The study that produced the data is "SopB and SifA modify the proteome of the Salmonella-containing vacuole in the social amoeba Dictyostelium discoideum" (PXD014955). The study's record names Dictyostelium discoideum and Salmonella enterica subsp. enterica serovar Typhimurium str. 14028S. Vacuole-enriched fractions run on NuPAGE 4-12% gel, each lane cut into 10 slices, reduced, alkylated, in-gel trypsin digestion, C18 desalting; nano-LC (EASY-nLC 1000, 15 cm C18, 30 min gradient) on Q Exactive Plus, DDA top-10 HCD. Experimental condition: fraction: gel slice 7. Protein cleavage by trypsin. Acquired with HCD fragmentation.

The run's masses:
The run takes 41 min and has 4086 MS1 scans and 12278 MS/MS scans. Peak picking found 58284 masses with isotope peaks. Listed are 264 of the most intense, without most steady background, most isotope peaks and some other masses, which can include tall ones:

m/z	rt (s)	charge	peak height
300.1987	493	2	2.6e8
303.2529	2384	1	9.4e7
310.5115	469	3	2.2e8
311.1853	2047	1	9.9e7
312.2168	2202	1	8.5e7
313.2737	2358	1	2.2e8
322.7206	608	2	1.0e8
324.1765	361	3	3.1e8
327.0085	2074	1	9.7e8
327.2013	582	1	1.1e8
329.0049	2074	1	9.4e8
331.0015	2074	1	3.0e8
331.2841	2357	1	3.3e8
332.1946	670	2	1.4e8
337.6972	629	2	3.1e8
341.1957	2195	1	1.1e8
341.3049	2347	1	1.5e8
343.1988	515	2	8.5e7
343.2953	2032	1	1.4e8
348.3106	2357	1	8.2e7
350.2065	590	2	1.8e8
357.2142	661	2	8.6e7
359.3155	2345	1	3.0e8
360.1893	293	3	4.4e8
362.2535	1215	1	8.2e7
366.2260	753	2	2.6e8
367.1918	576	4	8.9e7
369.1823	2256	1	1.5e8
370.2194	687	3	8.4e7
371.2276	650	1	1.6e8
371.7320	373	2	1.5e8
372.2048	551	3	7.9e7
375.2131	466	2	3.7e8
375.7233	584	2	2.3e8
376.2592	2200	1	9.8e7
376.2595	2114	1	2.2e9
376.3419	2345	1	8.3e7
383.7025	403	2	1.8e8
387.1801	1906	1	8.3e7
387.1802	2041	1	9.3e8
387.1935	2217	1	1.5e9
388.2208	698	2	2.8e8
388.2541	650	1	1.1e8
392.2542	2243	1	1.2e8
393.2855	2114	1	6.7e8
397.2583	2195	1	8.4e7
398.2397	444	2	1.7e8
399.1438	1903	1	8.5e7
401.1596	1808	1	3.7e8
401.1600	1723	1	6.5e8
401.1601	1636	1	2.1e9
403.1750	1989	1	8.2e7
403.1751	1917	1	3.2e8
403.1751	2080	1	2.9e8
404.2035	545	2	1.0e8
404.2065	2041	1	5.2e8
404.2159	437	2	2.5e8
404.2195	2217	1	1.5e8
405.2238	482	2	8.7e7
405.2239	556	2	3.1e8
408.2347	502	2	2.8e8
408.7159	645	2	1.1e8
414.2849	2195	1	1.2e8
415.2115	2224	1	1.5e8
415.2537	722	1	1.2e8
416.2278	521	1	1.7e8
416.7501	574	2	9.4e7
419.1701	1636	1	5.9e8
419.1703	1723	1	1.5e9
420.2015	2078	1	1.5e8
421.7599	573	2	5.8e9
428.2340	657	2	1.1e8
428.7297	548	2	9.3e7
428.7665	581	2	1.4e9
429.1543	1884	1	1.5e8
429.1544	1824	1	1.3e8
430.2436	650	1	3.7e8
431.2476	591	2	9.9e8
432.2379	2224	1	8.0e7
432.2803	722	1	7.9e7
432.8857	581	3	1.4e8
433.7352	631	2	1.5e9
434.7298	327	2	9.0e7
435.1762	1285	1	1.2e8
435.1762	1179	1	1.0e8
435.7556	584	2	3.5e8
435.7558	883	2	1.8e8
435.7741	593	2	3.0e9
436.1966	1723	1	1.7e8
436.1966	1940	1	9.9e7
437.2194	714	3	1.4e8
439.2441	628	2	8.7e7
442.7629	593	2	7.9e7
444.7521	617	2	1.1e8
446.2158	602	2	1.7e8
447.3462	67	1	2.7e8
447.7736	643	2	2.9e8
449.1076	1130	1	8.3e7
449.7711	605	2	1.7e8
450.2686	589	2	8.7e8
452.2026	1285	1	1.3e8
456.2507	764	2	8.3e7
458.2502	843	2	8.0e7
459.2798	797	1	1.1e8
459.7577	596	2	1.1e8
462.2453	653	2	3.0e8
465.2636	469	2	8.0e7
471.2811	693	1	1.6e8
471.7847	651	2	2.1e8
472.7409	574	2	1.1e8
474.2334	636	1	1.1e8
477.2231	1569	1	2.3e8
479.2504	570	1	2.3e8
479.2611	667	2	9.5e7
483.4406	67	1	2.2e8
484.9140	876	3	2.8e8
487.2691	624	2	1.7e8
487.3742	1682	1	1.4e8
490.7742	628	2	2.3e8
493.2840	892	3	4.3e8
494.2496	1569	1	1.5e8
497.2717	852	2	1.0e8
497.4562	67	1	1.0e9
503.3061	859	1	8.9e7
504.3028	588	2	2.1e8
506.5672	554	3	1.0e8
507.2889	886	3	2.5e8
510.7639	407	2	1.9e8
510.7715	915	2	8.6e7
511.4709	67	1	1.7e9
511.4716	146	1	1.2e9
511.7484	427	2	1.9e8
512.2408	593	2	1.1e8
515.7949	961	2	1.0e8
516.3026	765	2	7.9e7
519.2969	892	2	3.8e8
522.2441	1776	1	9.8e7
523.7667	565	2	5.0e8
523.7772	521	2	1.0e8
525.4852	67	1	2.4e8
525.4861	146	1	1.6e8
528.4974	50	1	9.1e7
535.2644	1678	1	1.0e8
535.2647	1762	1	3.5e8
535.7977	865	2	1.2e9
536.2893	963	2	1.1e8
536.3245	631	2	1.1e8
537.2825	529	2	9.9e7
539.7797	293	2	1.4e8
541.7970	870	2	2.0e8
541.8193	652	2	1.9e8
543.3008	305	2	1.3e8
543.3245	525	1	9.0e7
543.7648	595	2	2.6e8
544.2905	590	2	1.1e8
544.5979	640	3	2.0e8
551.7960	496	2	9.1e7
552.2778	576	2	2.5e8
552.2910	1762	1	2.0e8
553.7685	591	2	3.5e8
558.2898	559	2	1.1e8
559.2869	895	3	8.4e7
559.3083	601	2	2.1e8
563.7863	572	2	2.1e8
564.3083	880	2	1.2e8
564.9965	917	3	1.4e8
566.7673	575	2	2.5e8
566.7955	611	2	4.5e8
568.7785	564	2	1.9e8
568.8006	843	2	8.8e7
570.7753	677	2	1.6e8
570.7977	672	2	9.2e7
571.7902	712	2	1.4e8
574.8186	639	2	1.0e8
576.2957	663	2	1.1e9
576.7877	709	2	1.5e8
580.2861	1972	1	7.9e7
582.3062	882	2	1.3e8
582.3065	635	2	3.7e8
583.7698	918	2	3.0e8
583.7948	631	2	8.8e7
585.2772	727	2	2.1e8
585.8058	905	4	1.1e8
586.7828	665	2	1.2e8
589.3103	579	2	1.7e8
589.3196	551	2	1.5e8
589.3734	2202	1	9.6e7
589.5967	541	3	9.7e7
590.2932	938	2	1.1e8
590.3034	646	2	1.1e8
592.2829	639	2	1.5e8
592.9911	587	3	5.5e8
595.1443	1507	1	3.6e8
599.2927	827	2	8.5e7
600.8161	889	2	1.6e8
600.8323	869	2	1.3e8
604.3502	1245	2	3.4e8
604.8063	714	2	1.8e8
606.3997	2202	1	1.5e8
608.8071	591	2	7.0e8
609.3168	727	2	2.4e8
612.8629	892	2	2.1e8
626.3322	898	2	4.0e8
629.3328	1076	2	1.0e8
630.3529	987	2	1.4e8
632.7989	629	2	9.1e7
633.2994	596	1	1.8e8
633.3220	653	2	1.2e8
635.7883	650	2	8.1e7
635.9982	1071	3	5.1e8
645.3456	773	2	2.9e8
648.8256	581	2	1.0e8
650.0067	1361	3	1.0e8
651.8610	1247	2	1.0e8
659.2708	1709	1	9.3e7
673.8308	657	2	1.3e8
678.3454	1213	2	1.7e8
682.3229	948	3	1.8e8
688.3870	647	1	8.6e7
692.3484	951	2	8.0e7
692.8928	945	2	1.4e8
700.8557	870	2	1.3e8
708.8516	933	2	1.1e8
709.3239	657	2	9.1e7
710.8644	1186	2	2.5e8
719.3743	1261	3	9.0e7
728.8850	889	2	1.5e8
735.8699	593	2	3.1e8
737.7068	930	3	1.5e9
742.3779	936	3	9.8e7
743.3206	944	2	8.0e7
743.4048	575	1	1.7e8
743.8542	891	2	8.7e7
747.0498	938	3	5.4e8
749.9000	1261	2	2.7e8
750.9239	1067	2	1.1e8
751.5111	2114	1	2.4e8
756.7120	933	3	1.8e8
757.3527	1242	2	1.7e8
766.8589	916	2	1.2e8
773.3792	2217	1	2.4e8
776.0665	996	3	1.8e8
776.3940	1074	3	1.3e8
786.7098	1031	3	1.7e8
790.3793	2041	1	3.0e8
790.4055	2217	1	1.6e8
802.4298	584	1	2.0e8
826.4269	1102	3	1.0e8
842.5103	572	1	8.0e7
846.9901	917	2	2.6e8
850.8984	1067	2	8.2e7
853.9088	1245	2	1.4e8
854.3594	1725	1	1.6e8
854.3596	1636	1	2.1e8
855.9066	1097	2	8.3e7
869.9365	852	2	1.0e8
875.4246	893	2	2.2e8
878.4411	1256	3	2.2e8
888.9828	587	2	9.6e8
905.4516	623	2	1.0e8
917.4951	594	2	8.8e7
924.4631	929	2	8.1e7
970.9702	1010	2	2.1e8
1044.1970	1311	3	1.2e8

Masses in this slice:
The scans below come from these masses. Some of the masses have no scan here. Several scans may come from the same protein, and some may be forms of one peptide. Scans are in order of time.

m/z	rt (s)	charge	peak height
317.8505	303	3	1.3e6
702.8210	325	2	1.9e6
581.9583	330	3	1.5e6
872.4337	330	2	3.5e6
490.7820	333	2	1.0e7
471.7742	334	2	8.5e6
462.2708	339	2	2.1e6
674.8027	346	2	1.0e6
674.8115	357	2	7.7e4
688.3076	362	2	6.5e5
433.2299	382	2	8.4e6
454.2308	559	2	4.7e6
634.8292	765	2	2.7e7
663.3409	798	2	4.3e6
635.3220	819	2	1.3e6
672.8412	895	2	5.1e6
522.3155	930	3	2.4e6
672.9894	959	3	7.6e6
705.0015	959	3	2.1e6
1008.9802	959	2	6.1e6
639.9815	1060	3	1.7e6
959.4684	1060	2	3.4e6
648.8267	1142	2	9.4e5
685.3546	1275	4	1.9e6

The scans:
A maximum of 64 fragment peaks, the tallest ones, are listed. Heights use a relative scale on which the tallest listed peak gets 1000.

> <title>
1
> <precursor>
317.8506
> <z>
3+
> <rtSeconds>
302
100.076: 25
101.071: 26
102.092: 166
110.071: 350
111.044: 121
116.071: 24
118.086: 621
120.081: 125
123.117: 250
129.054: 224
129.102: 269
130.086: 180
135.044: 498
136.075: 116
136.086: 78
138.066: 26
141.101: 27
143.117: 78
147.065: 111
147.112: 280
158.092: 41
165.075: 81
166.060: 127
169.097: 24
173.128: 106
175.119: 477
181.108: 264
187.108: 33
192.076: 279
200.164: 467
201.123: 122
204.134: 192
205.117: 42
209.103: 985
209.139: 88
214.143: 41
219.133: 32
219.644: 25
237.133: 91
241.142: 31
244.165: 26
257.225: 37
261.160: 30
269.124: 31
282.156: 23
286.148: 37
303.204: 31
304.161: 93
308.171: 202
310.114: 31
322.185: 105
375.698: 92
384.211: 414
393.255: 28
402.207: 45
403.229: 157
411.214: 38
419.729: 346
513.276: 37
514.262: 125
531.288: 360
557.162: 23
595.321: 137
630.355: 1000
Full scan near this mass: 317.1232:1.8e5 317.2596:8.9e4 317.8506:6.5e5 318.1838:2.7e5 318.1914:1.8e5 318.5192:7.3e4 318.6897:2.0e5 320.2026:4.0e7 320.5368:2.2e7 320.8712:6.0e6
Candidate peptides:
1) IAHVQVQ[Deamidated]R [near certain]
Identified fragments:
101.071 → imm(Q)
110.071 → imm(H)
158.092 → y1-NH3
175.119 → y1
286.148 → y2-H2O
304.161 → y2
308.171 → internal AHV
322.185 → b3
375.698 → y6-NH3++
384.211 → y6++
403.229 → y3
411.214 → y7-NH3++
419.729 → y7++
513.276 → y4-H2O
514.262 → y4-NH3
531.288 → y4
630.355 → y5

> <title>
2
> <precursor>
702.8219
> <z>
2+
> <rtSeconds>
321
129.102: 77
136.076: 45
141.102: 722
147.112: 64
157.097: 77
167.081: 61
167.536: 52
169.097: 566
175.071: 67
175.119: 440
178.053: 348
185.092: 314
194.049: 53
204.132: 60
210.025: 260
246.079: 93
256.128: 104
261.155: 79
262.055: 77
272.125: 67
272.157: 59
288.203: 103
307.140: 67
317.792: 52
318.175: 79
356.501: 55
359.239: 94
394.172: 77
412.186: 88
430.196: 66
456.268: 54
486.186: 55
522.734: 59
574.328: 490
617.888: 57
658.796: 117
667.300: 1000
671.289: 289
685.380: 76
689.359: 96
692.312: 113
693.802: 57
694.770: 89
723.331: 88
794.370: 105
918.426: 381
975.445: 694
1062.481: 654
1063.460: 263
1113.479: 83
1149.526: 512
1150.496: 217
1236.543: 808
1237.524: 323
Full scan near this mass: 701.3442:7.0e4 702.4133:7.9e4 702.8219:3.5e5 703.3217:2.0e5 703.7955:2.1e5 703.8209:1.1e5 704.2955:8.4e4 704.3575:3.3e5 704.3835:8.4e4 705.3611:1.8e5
Candidate peptides:
1) APSSSGGD[Carbamidomethyl]DSQALR [likely]
2) APSSSGGDD[Carbamidomethyl]SQALR [long shot]
Localization is not certain.
Identified fragments, assuming the first:
141.102 → a2
157.097 → internal PS-CO
167.081 → internal PS-H2O
169.097 → b2
175.071 → internal SS
175.119 → y1
185.092 → internal PS
256.128 → b3
272.125 → internal PSS
288.203 → y2
359.239 → y3
412.186 → b5-H2O
430.196 → b5
522.734 → y10-H2O++
574.328 → y5
658.796 → y13-NH3++
667.300 → y13++
689.359 → y6
918.426 → y8
975.445 → y9
1062.481 → y10
1149.526 → y11
1236.543 → y12

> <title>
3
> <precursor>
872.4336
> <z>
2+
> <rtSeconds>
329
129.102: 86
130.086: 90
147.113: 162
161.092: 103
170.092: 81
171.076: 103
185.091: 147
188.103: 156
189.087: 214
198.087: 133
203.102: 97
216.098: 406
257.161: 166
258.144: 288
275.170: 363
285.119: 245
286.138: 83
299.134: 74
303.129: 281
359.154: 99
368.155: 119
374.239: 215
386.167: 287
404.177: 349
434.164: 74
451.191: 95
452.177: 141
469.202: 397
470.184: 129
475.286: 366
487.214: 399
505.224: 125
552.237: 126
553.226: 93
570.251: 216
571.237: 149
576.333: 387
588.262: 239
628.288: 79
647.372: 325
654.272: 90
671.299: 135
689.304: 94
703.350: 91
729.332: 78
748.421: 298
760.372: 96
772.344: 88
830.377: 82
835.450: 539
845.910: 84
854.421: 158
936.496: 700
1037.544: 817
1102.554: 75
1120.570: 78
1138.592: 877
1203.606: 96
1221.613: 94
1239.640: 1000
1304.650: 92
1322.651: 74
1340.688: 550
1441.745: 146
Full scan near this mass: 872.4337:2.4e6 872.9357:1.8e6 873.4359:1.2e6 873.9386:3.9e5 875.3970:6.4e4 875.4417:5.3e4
Candidate peptides:
1) TSNTTTTTTSTATTVQK [near certain]
Identified fragments:
129.102 → y1-H2O
130.086 → y1-NH3
147.113 → y1
161.092 → a2
171.076 → b2-H2O
185.091 → internal TT-H2O
188.103 → internal NT-CO
189.087 → b2
198.087 → internal NT-H2O
203.102 → internal TT
216.098 → internal NT
257.161 → y2-H2O
258.144 → y2-NH3
275.170 → y2
285.119 → b3-H2O
303.129 → b3
374.239 → y3
386.167 → b4-H2O
404.177 → b4
475.286 → y4
487.214 → b5-H2O
505.224 → b5
576.333 → y5
588.262 → b6-H2O
647.372 → y6
689.304 → b7-H2O
748.421 → y7
835.450 → y8
936.496 → y9
1037.544 → y10
1138.592 → y11
1239.640 → y12
1340.688 → y13
1441.745 → y14

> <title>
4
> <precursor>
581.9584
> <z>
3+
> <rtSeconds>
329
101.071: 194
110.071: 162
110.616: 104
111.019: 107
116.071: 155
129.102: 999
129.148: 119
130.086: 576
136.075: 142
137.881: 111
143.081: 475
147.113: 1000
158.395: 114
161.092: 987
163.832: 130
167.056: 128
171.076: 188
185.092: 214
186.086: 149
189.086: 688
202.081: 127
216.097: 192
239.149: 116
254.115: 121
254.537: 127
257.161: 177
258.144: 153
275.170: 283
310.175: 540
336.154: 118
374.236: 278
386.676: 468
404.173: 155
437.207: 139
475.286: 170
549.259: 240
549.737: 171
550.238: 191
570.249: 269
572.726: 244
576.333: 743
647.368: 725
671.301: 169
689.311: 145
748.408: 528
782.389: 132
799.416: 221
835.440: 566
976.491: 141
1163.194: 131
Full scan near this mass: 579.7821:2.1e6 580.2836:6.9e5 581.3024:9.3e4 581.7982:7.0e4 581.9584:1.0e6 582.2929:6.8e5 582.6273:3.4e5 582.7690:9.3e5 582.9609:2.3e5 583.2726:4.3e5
The same neutral mass as scan 3, at another charge and at about the same time. The peaks in common include scan 3's y1, y2, y3, y4, y5, y6, y7 and y8.
Candidate peptides:
1) TSNTTTTTTSTATTVQK [near certain]
Identified fragments:
101.071 → imm(Q)
129.102 → y1-H2O
130.086 → y1-NH3
147.113 → y1
161.092 → a2
171.076 → b2-H2O
189.086 → b2
202.081 → internal SN
216.097 → internal NT
257.161 → y2-H2O
258.144 → y2-NH3
275.170 → y2
374.236 → y3
404.173 → b4
475.286 → y4
576.333 → y5
647.368 → y6
689.311 → b7-H2O
748.408 → y7
835.440 → y8

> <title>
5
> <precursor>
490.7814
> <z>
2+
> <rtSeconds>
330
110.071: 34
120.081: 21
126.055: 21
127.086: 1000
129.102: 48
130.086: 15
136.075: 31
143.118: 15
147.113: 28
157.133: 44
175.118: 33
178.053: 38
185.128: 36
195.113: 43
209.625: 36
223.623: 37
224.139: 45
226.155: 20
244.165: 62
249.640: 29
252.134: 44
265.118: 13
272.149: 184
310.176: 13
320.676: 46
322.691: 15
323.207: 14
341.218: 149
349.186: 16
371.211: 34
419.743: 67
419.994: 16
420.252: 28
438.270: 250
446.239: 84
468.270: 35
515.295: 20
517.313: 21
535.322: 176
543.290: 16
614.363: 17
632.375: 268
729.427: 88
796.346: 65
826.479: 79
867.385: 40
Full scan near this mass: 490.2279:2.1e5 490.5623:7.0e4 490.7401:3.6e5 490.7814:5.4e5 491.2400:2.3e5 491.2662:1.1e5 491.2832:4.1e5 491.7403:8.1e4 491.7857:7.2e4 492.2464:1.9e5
Candidate peptides:
1) [Carbamidomethyl]-PPPPPPPPK [very likely]
Identified fragments:
127.086 → a1
129.102 → y1-H2O
130.086 → y1-NH3
147.113 → y1
195.113 → internal PP
224.139 → a2
226.155 → y2-H2O
244.165 → y2
252.134 → b2
323.207 → y3-H2O
341.218 → y3
349.186 → b3
438.270 → y4
446.239 → b4
515.295 → a5
535.322 → y5
543.290 → b5
632.375 → y6
729.427 → y7
826.479 → y8

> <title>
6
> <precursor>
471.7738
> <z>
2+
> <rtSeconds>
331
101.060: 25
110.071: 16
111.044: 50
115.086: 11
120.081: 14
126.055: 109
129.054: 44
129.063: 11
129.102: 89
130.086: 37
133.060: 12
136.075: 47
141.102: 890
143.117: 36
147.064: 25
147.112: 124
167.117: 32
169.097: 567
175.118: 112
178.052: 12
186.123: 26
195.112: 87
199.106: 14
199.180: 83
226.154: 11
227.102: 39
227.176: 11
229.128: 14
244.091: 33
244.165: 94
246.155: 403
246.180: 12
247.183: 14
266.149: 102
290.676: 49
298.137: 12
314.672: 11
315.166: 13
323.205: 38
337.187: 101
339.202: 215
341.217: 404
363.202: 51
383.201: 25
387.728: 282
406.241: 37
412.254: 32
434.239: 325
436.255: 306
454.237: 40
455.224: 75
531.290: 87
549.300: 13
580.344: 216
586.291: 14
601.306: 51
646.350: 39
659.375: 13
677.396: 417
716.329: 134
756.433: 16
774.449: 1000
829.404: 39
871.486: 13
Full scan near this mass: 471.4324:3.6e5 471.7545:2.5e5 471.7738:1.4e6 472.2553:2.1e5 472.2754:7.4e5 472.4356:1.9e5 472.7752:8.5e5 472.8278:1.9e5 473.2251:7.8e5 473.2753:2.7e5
Candidate peptides:
1) APPPPAAPPK [near certain]
Identified fragments:
129.102 → y1-H2O
130.086 → y1-NH3
141.102 → a2
147.112 → y1
167.117 → internal PP-CO
169.097 → b2
195.112 → internal PP
226.154 → y2-H2O
244.165 → y2
266.149 → b3
290.676 → y6++
323.205 → y3-H2O
337.187 → internal PPAA
339.202 → y7++
341.217 → y3
363.202 → b4
387.728 → y8++
412.254 → y4
434.239 → internal PPPAA
436.255 → y9++
531.290 → b6
580.344 → y6
677.396 → y7
774.449 → y8

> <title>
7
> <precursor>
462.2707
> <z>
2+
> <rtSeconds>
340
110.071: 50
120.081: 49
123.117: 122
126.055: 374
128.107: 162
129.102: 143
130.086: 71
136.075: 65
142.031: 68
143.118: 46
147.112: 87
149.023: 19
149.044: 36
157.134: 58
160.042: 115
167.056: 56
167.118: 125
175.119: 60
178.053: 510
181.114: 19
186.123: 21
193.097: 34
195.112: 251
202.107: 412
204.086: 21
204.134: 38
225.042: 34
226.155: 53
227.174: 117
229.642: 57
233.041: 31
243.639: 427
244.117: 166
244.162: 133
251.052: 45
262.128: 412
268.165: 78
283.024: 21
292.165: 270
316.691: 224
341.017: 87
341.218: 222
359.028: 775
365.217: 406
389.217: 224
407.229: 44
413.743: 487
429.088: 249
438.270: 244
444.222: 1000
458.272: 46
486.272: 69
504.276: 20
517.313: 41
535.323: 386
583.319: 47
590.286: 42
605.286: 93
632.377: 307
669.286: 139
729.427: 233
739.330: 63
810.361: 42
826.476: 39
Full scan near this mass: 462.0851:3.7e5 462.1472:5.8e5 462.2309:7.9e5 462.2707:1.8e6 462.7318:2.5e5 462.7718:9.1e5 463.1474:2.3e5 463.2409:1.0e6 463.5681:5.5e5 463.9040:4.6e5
Compared with scan 5, this peptide measures about 57.02 Da lighter. The peaks in common include that scan's y1, y2, y3, y4, y5, y6, y7 and y8. Moved by the same mass: that scan's b2 to 195.112, b3 to 292.165, b4 to 389.217, b5 to 486.272.
Candidate peptides:
1) PPPPPPPPK [near certain]
Identified fragments:
129.102 → y1-H2O
130.086 → y1-NH3
147.112 → y1
167.118 → a2
195.112 → b2
226.155 → y2-H2O
244.162 → y2
268.165 → y5++
292.165 → b3
316.691 → y6++
341.218 → y3
365.217 → y7++
389.217 → b4
413.743 → y8++
438.270 → y4
458.272 → a5
486.272 → b5
535.323 → y5
583.319 → b6
632.377 → y6
729.427 → y7
826.476 → y8

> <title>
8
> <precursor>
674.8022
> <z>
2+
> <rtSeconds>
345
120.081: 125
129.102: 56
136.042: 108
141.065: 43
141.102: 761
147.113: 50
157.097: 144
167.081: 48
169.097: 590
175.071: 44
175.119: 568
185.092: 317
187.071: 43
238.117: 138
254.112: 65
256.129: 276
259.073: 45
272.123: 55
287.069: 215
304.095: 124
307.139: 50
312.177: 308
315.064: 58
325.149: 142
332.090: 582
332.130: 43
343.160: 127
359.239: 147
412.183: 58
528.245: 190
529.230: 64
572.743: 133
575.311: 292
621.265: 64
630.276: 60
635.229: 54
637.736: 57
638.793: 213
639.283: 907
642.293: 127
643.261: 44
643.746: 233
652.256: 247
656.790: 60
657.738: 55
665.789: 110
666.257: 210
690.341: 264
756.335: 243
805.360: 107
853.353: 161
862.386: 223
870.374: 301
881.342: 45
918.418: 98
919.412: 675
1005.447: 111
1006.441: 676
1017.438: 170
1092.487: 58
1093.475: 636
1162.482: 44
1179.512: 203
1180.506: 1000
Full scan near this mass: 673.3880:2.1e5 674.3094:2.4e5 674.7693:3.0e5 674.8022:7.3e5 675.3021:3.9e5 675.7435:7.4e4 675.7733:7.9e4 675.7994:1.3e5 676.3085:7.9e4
Candidate peptides:
1) APSSSGGDDSQ[Deamidated]ALR [near certain]
Identified fragments:
141.102 → a2
157.097 → internal PS-CO
167.081 → internal PS-H2O
169.097 → b2
175.071 → internal SS
175.119 → y1
185.092 → internal PS
238.117 → b3-H2O
254.112 → internal PSS-H2O
256.129 → b3
272.123 → internal PSS
325.149 → b4-H2O
343.160 → b4
359.239 → y3
412.183 → b5-H2O
575.311 → y5
630.276 → y13-H2O++
639.283 → y13++
665.789 → parent-H2O++
690.341 → y6
805.360 → y7
862.386 → y8
919.412 → y9
1006.441 → y10
1093.475 → y11
1180.506 → y12

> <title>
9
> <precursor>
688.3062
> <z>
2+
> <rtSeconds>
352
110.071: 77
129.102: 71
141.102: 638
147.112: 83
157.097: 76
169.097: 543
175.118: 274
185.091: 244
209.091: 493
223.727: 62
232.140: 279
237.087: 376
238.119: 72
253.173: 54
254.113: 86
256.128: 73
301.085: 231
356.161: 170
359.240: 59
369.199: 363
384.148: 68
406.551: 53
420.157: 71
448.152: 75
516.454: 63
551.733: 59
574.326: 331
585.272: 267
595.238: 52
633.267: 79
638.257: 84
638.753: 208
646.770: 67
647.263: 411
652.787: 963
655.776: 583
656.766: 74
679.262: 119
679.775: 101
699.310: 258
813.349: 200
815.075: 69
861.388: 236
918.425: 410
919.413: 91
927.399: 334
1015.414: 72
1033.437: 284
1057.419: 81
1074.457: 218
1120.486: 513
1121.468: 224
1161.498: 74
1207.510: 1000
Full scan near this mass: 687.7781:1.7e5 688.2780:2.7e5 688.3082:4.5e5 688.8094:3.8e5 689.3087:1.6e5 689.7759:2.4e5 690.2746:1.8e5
Relative to scan 8, the neutral mass is about 27.01 Da heavier. Recurring here: that scan's b2, b3, y1 and y3. Moved by the same mass, divided by the ion's charge: scan 8's y11 to 1120.486, y12 to 1207.510, y13++ to 652.787.
Candidate peptides:
1) APSSS[Formyl]GGDDSQALR [very likely]
Identified fragments:
141.102 → a2
157.097 → internal PS-CO
169.097 → b2
175.118 → y1
185.091 → internal PS
238.119 → b3-H2O
256.128 → b3
359.240 → y3
574.326 → y5
652.787 → y13++
918.425 → y9
1120.486 → y11
1207.510 → y12

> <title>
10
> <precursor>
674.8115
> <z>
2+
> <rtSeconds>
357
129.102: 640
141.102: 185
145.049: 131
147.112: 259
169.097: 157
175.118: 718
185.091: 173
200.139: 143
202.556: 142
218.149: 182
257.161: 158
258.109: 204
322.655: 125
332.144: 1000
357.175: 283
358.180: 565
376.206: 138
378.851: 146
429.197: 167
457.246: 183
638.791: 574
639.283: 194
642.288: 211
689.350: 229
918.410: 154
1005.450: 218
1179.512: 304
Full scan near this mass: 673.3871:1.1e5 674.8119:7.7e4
Candidate peptides:
1) APSSSGGDDSQALR picked at isotope +1 [very likely]
Identified fragments:
141.102 → a2
169.097 → b2
175.118 → y1
638.791 → y13++
689.350 → y6
918.410 → y9
1005.450 → y10
1179.512 → y12

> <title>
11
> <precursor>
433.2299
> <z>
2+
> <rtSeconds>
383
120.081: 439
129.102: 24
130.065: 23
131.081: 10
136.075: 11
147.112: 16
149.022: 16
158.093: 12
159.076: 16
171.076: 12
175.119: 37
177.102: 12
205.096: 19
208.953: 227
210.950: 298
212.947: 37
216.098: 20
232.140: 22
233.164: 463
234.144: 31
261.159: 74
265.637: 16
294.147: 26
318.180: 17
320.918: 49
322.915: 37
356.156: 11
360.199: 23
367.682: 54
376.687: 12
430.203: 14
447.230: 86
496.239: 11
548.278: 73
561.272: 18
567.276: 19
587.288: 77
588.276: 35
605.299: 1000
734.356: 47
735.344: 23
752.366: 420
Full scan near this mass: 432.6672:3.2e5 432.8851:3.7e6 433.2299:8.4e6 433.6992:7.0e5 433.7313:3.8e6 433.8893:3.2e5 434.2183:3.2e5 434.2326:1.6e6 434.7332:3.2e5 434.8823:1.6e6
Candidate peptides:
1) IFGTSQGR [near certain]
Identified fragments:
120.081 → imm(F)
131.081 → internal GT-CO
158.093 → y1-NH3
159.076 → internal GT
175.119 → y1
177.102 → internal FG-CO
205.096 → internal FG
216.098 → internal SQ
232.140 → y2
233.164 → a2
261.159 → b2
265.637 → y5-H2O++
294.147 → y6-H2O++
318.180 → b3
360.199 → y3
367.682 → y7-H2O++
376.687 → y7++
430.203 → y4-NH3
447.230 → y4
548.278 → y5
587.288 → y6-H2O
588.276 → y6-NH3
605.299 → y6
734.356 → y7-H2O
735.344 → y7-NH3
752.366 → y7

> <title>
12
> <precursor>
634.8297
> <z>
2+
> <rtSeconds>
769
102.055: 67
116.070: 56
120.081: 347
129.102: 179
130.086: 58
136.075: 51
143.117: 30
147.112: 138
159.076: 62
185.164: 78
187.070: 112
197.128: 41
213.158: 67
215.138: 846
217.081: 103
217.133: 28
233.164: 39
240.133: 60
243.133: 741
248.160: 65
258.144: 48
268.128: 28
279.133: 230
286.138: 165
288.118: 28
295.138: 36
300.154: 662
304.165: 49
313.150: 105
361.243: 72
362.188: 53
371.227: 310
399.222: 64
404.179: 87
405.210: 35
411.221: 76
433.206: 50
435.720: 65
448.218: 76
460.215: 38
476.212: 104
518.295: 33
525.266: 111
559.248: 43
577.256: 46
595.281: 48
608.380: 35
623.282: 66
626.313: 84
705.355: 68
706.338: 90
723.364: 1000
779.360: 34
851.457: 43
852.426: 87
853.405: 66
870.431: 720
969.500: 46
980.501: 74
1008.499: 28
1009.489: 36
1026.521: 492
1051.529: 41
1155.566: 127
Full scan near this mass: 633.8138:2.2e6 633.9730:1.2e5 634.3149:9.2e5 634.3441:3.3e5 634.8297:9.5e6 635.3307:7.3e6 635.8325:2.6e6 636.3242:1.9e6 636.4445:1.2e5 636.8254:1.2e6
Candidate peptides:
1) IEGVFPTNYTK [near certain]
Identified fragments:
102.055 → imm(E)
120.081 → imm(F)
129.102 → y1-H2O
130.086 → y1-NH3
136.075 → imm(Y)
147.112 → y1
159.076 → internal EG-CO
187.070 → internal EG
215.138 → a2
243.133 → b2
248.160 → y2
268.128 → internal EGV-H2O
286.138 → internal EGV
295.138 → internal PTN-H2O
300.154 → b3
304.165 → internal GVF
313.150 → internal PTN
362.188 → y6++
371.227 → a4
399.222 → b4
411.221 → y3
433.206 → internal EGVF
435.720 → y7++
460.215 → internal FPTN
476.212 → internal PTNY
525.266 → y4
577.256 → internal PTNYT
626.313 → y5
705.355 → y6-H2O
706.338 → y6-NH3
723.364 → y6
852.426 → y7-H2O
853.405 → y7-NH3
870.431 → y7
969.500 → y8
1009.489 → y9-NH3
1026.521 → y9
1155.566 → y10

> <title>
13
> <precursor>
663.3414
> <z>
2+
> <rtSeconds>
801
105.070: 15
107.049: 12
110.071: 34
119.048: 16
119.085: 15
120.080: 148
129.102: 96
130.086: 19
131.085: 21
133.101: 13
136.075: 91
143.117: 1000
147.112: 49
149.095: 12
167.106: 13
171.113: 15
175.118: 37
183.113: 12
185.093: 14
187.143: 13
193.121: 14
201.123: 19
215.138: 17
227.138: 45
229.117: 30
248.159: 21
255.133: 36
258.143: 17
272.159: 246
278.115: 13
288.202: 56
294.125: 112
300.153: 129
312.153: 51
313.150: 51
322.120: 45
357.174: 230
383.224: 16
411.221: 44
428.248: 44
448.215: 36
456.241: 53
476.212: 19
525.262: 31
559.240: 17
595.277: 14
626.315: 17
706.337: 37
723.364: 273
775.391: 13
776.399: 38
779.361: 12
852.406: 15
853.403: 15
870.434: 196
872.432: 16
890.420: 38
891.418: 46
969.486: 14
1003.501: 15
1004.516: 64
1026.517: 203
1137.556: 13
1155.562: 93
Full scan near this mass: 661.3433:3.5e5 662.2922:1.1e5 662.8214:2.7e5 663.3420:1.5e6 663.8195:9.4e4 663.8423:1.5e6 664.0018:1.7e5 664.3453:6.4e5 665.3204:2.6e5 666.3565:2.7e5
Relative to scan 12, this peptide measures about 57.02 Da heavier. Recurring here: scan 12's y3, y4, y5, y6, y7, y8, y9 and y10. Moved by the same mass: that scan's b2 to 300.153, b3 to 357.174, b4 to 456.241.
Candidate peptides:
1) [Carbamidomethyl]-IEGVFPTNYTK [very likely]
Identified fragments:
120.080 → imm(F)
129.102 → y1-H2O
130.086 → y1-NH3
136.075 → imm(Y)
143.117 → a1
147.112 → y1
171.113 → b1
248.159 → y2
272.159 → a2
300.153 → b2
313.150 → internal PTN
357.174 → b3
411.221 → y3
428.248 → a4
456.241 → b4
476.212 → internal PTNY
525.262 → y4
626.315 → y5
706.337 → y6-NH3
723.364 → y6
853.403 → y7-NH3
870.434 → y7
969.486 → y8
1026.517 → y9
1137.556 → y10-H2O
1155.562 → y10

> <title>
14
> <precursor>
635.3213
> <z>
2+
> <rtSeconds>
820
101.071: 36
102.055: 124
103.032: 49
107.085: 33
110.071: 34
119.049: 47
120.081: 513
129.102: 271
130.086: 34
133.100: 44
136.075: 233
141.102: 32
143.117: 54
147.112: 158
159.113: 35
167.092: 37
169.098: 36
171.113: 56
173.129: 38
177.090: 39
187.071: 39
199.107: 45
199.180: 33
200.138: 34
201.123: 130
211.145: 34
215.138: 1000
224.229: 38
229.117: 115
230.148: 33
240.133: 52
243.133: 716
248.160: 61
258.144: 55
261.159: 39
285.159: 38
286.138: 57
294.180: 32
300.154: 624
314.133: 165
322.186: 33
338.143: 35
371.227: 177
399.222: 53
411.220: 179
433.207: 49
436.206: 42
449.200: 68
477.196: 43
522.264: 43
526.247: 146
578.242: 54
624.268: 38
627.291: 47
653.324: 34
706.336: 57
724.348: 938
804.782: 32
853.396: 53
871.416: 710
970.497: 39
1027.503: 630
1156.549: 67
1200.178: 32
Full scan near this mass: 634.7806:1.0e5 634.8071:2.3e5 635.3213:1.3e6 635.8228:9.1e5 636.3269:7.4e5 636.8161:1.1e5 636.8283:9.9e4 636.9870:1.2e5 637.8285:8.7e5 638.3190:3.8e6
Against scan 12, this peptide measures about 0.98 Da heavier. The peaks in common include that scan's b2, b3, b4, y1, y2 and y3. Shifted by that mass, divided by the ion's charge: scan 12's y4 to 526.247, y5 to 627.291, y6 to 724.348, y7 to 871.416, y7++ to 436.206.
Candidate peptides:
1) IEGVFPTN[Deamidated]YTK [near certain]
Identified fragments:
102.055 → imm(E)
120.081 → imm(F)
129.102 → y1-H2O
130.086 → y1-NH3
136.075 → imm(Y)
147.112 → y1
171.113 → internal PT-CO
187.071 → internal EG
199.107 → internal PT
215.138 → a2
230.148 → y2-H2O
243.133 → b2
248.160 → y2
286.138 → internal EGV
300.154 → b3
314.133 → internal PTN[Deamidated]
371.227 → a4
399.222 → b4
411.220 → y3
433.207 → internal EGVF
436.206 → y7++
477.196 → internal PTN[Deamidated]Y
526.247 → y4
578.242 → internal PTN[Deamidated]YT
627.291 → y5
706.336 → y6-H2O
724.348 → y6
853.396 → y7-H2O
871.416 → y7
970.497 → y8
1027.503 → y9
1156.549 → y10

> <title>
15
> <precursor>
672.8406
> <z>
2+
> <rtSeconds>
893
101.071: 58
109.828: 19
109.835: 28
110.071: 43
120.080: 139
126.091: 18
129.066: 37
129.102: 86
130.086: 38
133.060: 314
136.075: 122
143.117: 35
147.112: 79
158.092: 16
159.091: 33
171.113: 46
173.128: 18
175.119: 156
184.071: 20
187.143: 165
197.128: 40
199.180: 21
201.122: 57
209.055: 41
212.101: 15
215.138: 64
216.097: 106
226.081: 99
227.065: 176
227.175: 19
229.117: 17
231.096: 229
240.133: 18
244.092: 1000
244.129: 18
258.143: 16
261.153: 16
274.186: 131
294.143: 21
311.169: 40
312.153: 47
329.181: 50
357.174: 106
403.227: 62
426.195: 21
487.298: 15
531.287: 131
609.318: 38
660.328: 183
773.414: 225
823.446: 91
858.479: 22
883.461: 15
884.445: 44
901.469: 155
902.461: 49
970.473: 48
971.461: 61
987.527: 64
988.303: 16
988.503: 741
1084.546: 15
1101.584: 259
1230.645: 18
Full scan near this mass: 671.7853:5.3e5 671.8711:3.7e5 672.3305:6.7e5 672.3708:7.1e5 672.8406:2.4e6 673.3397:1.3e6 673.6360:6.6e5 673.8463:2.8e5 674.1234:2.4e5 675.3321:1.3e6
Candidate peptides:
1) DQISQLEQQ[Deamidated]VR [very likely]
Identified fragments:
101.071 → imm(Q)
158.092 → y1-NH3
173.128 → internal IS-CO
175.119 → y1
201.122 → internal IS
216.097 → a2
226.081 → b2-H2O
227.065 → b2-NH3
229.117 → internal Q[Deamidated]V
244.092 → b2
274.186 → y2
329.181 → a3
357.174 → b3
403.227 → y3
426.195 → b4-H2O
531.287 → y4
660.328 → y5
773.414 → y6
883.461 → y7-H2O
884.445 → y7-NH3
901.469 → y7
988.503 → y8
1101.584 → y9

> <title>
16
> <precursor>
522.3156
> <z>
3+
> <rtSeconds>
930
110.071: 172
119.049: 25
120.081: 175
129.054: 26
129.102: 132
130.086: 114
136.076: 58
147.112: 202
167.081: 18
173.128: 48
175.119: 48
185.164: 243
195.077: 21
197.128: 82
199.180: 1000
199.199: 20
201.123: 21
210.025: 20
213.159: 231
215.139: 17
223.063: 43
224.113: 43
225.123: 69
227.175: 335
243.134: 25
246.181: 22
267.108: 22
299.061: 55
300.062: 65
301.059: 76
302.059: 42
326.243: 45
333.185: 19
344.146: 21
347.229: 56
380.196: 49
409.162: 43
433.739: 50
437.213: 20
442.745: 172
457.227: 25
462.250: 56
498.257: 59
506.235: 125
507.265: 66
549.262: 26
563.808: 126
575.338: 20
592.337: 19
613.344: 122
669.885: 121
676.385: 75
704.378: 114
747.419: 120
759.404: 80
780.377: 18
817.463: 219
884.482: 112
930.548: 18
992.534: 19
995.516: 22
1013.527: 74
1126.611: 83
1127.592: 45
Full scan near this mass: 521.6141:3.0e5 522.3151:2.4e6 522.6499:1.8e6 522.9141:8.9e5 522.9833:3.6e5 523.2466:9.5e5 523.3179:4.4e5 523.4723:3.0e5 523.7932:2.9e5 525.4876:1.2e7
Candidate peptides:
1) LIIVLEHATLDTVK [near certain]
Identified fragments:
110.071 → imm(H)
129.102 → y1-H2O
130.086 → y1-NH3
147.112 → y1
173.128 → internal TV-CO
185.164 → internal IV-CO
197.128 → internal TL-H2O
199.180 → a2
201.123 → internal TV
213.159 → internal IV
215.139 → internal TL
225.123 → internal LE-H2O
227.175 → b2
243.134 → internal LE
246.181 → y2
267.108 → internal EH
326.243 → internal IIV
347.229 → y3
433.739 → y8-H2O++
442.745 → y8++
462.250 → y4
498.257 → y9-H2O++
507.265 → y9++
563.808 → y10++
575.338 → y5
613.344 → y11++
669.885 → y12++
676.385 → y6
747.419 → y7
884.482 → y8
995.516 → y9-H2O
1013.527 → y9
1126.611 → y10

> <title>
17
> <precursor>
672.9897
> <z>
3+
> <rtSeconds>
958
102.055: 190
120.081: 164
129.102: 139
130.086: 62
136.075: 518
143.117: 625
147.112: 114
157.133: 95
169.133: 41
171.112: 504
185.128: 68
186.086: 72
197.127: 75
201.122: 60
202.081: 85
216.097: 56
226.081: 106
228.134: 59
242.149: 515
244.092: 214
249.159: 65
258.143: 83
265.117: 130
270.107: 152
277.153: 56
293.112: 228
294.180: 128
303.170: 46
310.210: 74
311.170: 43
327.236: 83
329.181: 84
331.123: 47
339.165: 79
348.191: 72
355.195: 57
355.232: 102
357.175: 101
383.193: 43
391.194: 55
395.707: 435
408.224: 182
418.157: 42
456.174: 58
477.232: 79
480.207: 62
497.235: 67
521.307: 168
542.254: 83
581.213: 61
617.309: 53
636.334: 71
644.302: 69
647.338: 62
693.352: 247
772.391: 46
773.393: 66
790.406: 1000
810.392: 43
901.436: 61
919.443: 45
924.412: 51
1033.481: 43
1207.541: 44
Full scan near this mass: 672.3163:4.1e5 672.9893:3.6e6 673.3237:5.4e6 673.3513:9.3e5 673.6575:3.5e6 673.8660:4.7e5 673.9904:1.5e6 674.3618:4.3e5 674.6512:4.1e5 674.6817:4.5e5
Candidate peptides:
1) AVALYEYSSNEPGDINFK [near certain]
Identified fragments:
102.055 → imm(E)
120.081 → imm(F)
129.102 → y1-H2O
130.086 → y1-NH3
136.075 → imm(Y)
143.117 → a2
147.112 → y1
157.133 → internal AL-CO
171.112 → b2
185.128 → internal AL
202.081 → internal SN
216.097 → internal NE-CO
226.081 → internal NE-H2O
228.134 → internal IN
242.149 → b3
244.092 → internal NE
265.117 → internal YE-CO
270.107 → internal PGD
277.153 → y2-NH3
293.112 → internal YE
294.180 → y2
327.236 → a4
331.123 → internal SNE
348.191 → internal ALY
355.232 → b4
383.193 → internal PGDI
391.194 → y3-NH3
395.707 → y7++
408.224 → y3
418.157 → internal SSNE
456.174 → internal YEY
477.232 → internal ALYE
497.235 → internal PGDIN
521.307 → y4
636.334 → y5
644.302 → internal PGDINF
647.338 → b6
693.352 → y6
772.391 → y7-H2O
790.406 → y7
810.392 → b7
901.436 → y8-H2O
919.443 → y8
1033.481 → y9
1207.541 → y11

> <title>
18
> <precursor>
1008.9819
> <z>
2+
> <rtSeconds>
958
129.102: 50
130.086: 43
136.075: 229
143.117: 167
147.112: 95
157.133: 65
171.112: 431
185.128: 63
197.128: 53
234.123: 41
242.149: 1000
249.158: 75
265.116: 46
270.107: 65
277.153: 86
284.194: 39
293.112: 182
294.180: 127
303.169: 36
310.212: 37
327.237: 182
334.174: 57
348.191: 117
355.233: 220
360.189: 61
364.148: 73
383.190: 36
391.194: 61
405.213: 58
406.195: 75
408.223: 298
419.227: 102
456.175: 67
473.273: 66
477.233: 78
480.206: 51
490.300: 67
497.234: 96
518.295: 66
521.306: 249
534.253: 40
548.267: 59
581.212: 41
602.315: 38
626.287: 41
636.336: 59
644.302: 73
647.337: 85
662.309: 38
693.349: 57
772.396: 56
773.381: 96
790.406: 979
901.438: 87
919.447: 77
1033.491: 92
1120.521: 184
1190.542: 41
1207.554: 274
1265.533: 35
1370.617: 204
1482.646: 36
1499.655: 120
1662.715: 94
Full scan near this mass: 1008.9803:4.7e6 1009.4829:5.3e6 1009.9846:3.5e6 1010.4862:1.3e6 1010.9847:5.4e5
The same neutral mass as scan 17, at another charge and at about the same time. The peaks in common include scan 17's y3, y4, y5, y6, y7, y8, y9 and y11.
Candidate peptides:
1) AVALYEYSSNEPGDINFK [near certain]
Identified fragments:
129.102 → y1-H2O
130.086 → y1-NH3
136.075 → imm(Y)
143.117 → a2
147.112 → y1
157.133 → internal AL-CO
171.112 → b2
185.128 → internal AL
242.149 → b3
265.116 → internal YE-CO
270.107 → internal PGD
277.153 → y2-NH3
284.194 → internal VAL
293.112 → internal YE
294.180 → y2
327.237 → a4
348.191 → internal ALY
355.233 → b4
383.190 → internal PGDI
391.194 → y3-NH3
406.195 → internal LYE
408.223 → y3
456.175 → internal YEY
477.233 → internal ALYE
490.300 → a5
497.234 → internal PGDIN
518.295 → b5
521.306 → y4
636.336 → y5
644.302 → internal PGDINF
647.337 → b6
693.349 → y6
772.396 → y7-H2O
773.381 → y7-NH3
790.406 → y7
901.438 → y8-H2O
919.447 → y8
1033.491 → y9
1120.521 → y10
1207.554 → y11
1370.617 → y12
1499.655 → y13
1662.715 → y14

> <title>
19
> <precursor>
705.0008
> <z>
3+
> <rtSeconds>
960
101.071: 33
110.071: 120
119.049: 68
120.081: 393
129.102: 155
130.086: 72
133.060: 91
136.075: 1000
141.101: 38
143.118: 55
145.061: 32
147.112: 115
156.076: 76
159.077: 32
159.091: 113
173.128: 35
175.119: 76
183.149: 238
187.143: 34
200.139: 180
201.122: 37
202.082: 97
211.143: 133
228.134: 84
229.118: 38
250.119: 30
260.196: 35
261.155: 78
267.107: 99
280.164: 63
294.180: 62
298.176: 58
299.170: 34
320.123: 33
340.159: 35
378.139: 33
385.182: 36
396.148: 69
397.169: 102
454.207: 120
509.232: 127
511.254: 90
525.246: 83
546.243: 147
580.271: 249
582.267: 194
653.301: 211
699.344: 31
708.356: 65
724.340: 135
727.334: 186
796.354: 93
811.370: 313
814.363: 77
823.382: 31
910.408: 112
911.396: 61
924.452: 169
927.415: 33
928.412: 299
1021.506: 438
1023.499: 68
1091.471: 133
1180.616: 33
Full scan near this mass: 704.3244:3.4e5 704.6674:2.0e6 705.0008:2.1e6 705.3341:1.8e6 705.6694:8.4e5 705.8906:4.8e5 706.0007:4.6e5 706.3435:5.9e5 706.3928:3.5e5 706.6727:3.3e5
Candidate peptides:
1) HEEIAFSNYPLSAAGAC[Carbamidomethyl]FK picked at isotope +1 [near certain]
Identified fragments:
110.071 → imm(H)
120.081 → imm(F)
129.102 → y1-H2O
130.086 → y1-NH3
136.075 → imm(Y)
147.112 → y1
159.077 → internal SA
173.128 → internal LS-CO
183.149 → internal PL-CO
201.122 → internal LS
202.082 → internal SN
211.143 → internal PL
267.107 → b2
280.164 → internal PLS-H2O
294.180 → y2
298.176 → internal PLS
378.139 → b3-H2O
396.148 → b3
454.207 → y3
509.232 → b4
511.254 → y10++
525.246 → y4
546.243 → b9++
580.271 → b5
582.267 → y5
653.301 → y6
699.344 → a6
724.340 → y7
727.334 → b6
796.354 → b7-H2O
811.370 → y8
814.363 → b7
910.408 → b8-H2O
924.452 → y9
928.412 → b8
1021.506 → y10
1091.471 → b9

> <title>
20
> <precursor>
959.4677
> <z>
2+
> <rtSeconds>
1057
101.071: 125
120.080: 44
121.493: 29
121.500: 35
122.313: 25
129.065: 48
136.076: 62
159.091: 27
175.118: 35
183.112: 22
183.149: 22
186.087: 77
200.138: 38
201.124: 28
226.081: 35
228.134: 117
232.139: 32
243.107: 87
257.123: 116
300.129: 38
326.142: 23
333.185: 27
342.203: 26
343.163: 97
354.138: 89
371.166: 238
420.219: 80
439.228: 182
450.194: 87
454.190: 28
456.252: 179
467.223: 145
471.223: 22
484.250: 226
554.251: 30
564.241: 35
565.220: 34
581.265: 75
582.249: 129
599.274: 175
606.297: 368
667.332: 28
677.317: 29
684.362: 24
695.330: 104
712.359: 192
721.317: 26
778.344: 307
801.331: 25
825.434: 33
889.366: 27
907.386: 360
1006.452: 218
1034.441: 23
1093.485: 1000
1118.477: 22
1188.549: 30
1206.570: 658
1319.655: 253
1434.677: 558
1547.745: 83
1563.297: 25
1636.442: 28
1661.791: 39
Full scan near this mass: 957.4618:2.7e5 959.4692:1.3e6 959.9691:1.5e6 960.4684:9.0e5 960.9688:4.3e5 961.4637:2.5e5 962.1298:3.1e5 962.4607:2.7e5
Candidate peptides:
1) AGQNIDIISVEGDWSTGR [near certain]
Identified fragments:
101.071 → a2
129.065 → b2
159.091 → imm(W)
175.118 → y1
183.112 → internal IS-H2O
186.087 → internal GQ
200.138 → internal NI-CO
201.124 → internal IS
228.134 → internal NI
232.139 → y2
243.107 → internal QN
257.123 → b3
300.129 → internal GQN
333.185 → y3
342.203 → internal IDI
354.138 → b4-NH3
371.166 → b4
420.219 → y4
456.252 → a5
467.223 → b5-NH3
484.250 → b5
581.265 → b6-H2O
582.249 → b6-NH3
599.274 → b6
606.297 → y5
684.362 → a7
695.330 → b7-NH3
712.359 → b7
721.317 → y6
778.344 → y7
825.434 → b8
889.366 → y8-H2O
907.386 → y8
1006.452 → y9
1093.485 → y10
1188.549 → y11-H2O
1206.570 → y11
1319.655 → y12
1434.677 → y13
1547.745 → y14
1661.791 → y15

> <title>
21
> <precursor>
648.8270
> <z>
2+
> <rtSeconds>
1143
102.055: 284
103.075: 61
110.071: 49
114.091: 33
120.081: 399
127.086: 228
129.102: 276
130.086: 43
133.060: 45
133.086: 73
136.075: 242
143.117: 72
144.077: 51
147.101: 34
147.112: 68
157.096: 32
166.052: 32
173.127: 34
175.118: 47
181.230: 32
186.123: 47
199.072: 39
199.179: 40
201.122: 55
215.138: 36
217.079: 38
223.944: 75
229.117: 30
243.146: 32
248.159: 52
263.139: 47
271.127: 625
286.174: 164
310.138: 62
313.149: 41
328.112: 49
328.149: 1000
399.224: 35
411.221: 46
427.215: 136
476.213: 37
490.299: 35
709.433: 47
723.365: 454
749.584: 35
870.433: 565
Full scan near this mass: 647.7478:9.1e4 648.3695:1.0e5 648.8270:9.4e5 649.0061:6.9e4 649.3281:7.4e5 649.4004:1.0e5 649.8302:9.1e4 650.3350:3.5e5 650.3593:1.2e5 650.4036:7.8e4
Relative to scan 12, this peptide measures about 27.99 Da heavier. Recurring here: scan 12's y1, y2, y3, y6 and y7. Shifted by that mass: scan 12's b2 to 271.127, b3 to 328.149, b4 to 427.215.
Candidate peptides:
1) [Formyl]-IEGVFPTNYTK [very likely]
Identified fragments:
102.055 → imm(E)
114.091 → a1
120.081 → imm(F)
129.102 → y1-H2O
130.086 → y1-NH3
136.075 → imm(Y)
147.112 → y1
157.096 → internal GV
248.159 → y2
271.127 → b2
310.138 → b3-H2O
313.149 → internal PTN
328.149 → b3
399.224 → a4
411.221 → y3
427.215 → b4
476.213 → internal PTNY
723.365 → y6
870.433 → y7

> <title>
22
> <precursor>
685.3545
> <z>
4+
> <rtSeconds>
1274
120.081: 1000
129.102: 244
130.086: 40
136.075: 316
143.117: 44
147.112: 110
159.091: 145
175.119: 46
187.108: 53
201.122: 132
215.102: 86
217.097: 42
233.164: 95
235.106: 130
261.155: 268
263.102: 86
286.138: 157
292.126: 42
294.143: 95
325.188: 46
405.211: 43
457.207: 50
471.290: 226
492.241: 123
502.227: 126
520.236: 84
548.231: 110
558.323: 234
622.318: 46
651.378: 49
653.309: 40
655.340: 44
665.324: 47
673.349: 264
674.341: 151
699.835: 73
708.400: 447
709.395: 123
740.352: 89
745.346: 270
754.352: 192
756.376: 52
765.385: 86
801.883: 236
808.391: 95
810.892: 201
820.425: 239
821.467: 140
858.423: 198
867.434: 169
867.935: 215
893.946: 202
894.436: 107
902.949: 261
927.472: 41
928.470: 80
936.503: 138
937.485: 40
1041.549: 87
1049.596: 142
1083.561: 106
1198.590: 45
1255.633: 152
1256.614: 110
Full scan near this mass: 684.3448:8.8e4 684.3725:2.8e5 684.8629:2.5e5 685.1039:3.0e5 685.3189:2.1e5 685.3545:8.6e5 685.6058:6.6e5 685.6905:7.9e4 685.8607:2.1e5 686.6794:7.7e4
Candidate peptides:
1) EASEARPDILHQC[Carbamidomethyl]LLALFDSPLNK picked at isotope +1 [very likely]
Identified fragments:
120.081 → imm(F)
129.102 → y1-H2O
130.086 → y1-NH3
147.112 → y1
235.106 → internal FD-CO
261.155 → y2
263.102 → internal FD
325.188 → internal PLN
471.290 → y4
558.323 → y5
655.340 → y6-H2O
665.324 → b12-H2O++
673.349 → y6
674.341 → b12++
745.346 → b13-H2O++
754.352 → b13++
756.376 → b20+++
801.883 → b14-H2O++
810.892 → b14++
820.425 → y7
858.423 → b15-H2O++
867.434 → b15++
867.935 → b15++ iso1
893.946 → b16-H2O++
894.436 → b16-NH3++
902.949 → b16++

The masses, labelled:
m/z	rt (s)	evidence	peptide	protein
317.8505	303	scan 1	IAHVQVQ[Deamidated]R	rpl17
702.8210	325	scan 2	APSSSGGD[Carbamidomethyl]DSQALR (uncertain)	WH2 domain-containing protein (Q55DC0), if the peptide is right
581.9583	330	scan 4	TSNTTTTTTSTATTVQK	emg1
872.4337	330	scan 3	TSNTTTTTTSTATTVQK	emg1
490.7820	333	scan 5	[Carbamidomethyl]-PPPPPPPPK	WH2 domain-containing protein (Q55DC0) (or a close relative)
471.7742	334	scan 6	APPPPAAPPK	WH2 domain-containing protein (Q55DC0)
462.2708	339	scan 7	PPPPPPPPK	WH2 domain-containing protein (Q55DC0) (or a close relative)
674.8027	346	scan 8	APSSSGGDDSQ[Deamidated]ALR	WH2 domain-containing protein (Q55DC0)
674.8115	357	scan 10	APSSSGGDDSQALR picked at isotope +1	WH2 domain-containing protein (Q55DC0)
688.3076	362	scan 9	APSSS[Formyl]GGDDSQALR	WH2 domain-containing protein (Q55DC0)
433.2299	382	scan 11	IFGTSQGR	rpl17
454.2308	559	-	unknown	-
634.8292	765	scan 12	IEGVFPTNYTK	WH2 domain-containing protein (Q55DC0)
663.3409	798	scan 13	[Carbamidomethyl]-IEGVFPTNYTK	WH2 domain-containing protein (Q55DC0)
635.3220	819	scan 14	IEGVFPTN[Deamidated]YTK	WH2 domain-containing protein (Q55DC0)
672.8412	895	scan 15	DQISQLEQQ[Deamidated]VR	WH2 domain-containing protein (Q55DC0)
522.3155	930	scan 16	LIIVLEHATLDTVK	emg1
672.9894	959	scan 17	AVALYEYSSNEPGDINFK	WH2 domain-containing protein (Q55DC0)
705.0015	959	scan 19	HEEIAFSNYPLSAAGAC[Carbamidomethyl]FK picked at isotope +1	emg1
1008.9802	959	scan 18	AVALYEYSSNEPGDINFK	WH2 domain-containing protein (Q55DC0)
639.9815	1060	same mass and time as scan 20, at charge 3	AGQNIDIISVEGDWSTGR	WH2 domain-containing protein (Q55DC0)
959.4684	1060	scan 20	AGQNIDIISVEGDWSTGR	WH2 domain-containing protein (Q55DC0)
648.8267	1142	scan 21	[Formyl]-IEGVFPTNYTK	WH2 domain-containing protein (Q55DC0)
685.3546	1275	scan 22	EASEARPDILHQC[Carbamidomethyl]LLALFDSPLNK picked at isotope +1	emg1

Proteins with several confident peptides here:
- Scans 1 and 11: 2 peptides of Large ribosomal subunit protein uL22 (rpl17, Q54NG2). These scans cover residues 77-84 and 116-123 of its 180 residues.
- Scans 3, 4, 16, 19 and 22: 4 peptides of Uncharacterized protein (emg1, Q7KWM6). These scans cover residues 16-29, 52-75, 259-275 and 308-326 of its 338 residues.
- Scans 5, 6, 7, 8, 9, 10, 12, 13, 14, 15, 17, 18, 20 and 21: 7 peptides of WH2 domain-containing protein (DDB_G0269708, Q55DC0). These scans cover residues 2-20, 206-230 and 257-303 of its 305 residues. 1 of the peptides could also come from a close relative. Scan 2 may belong here too.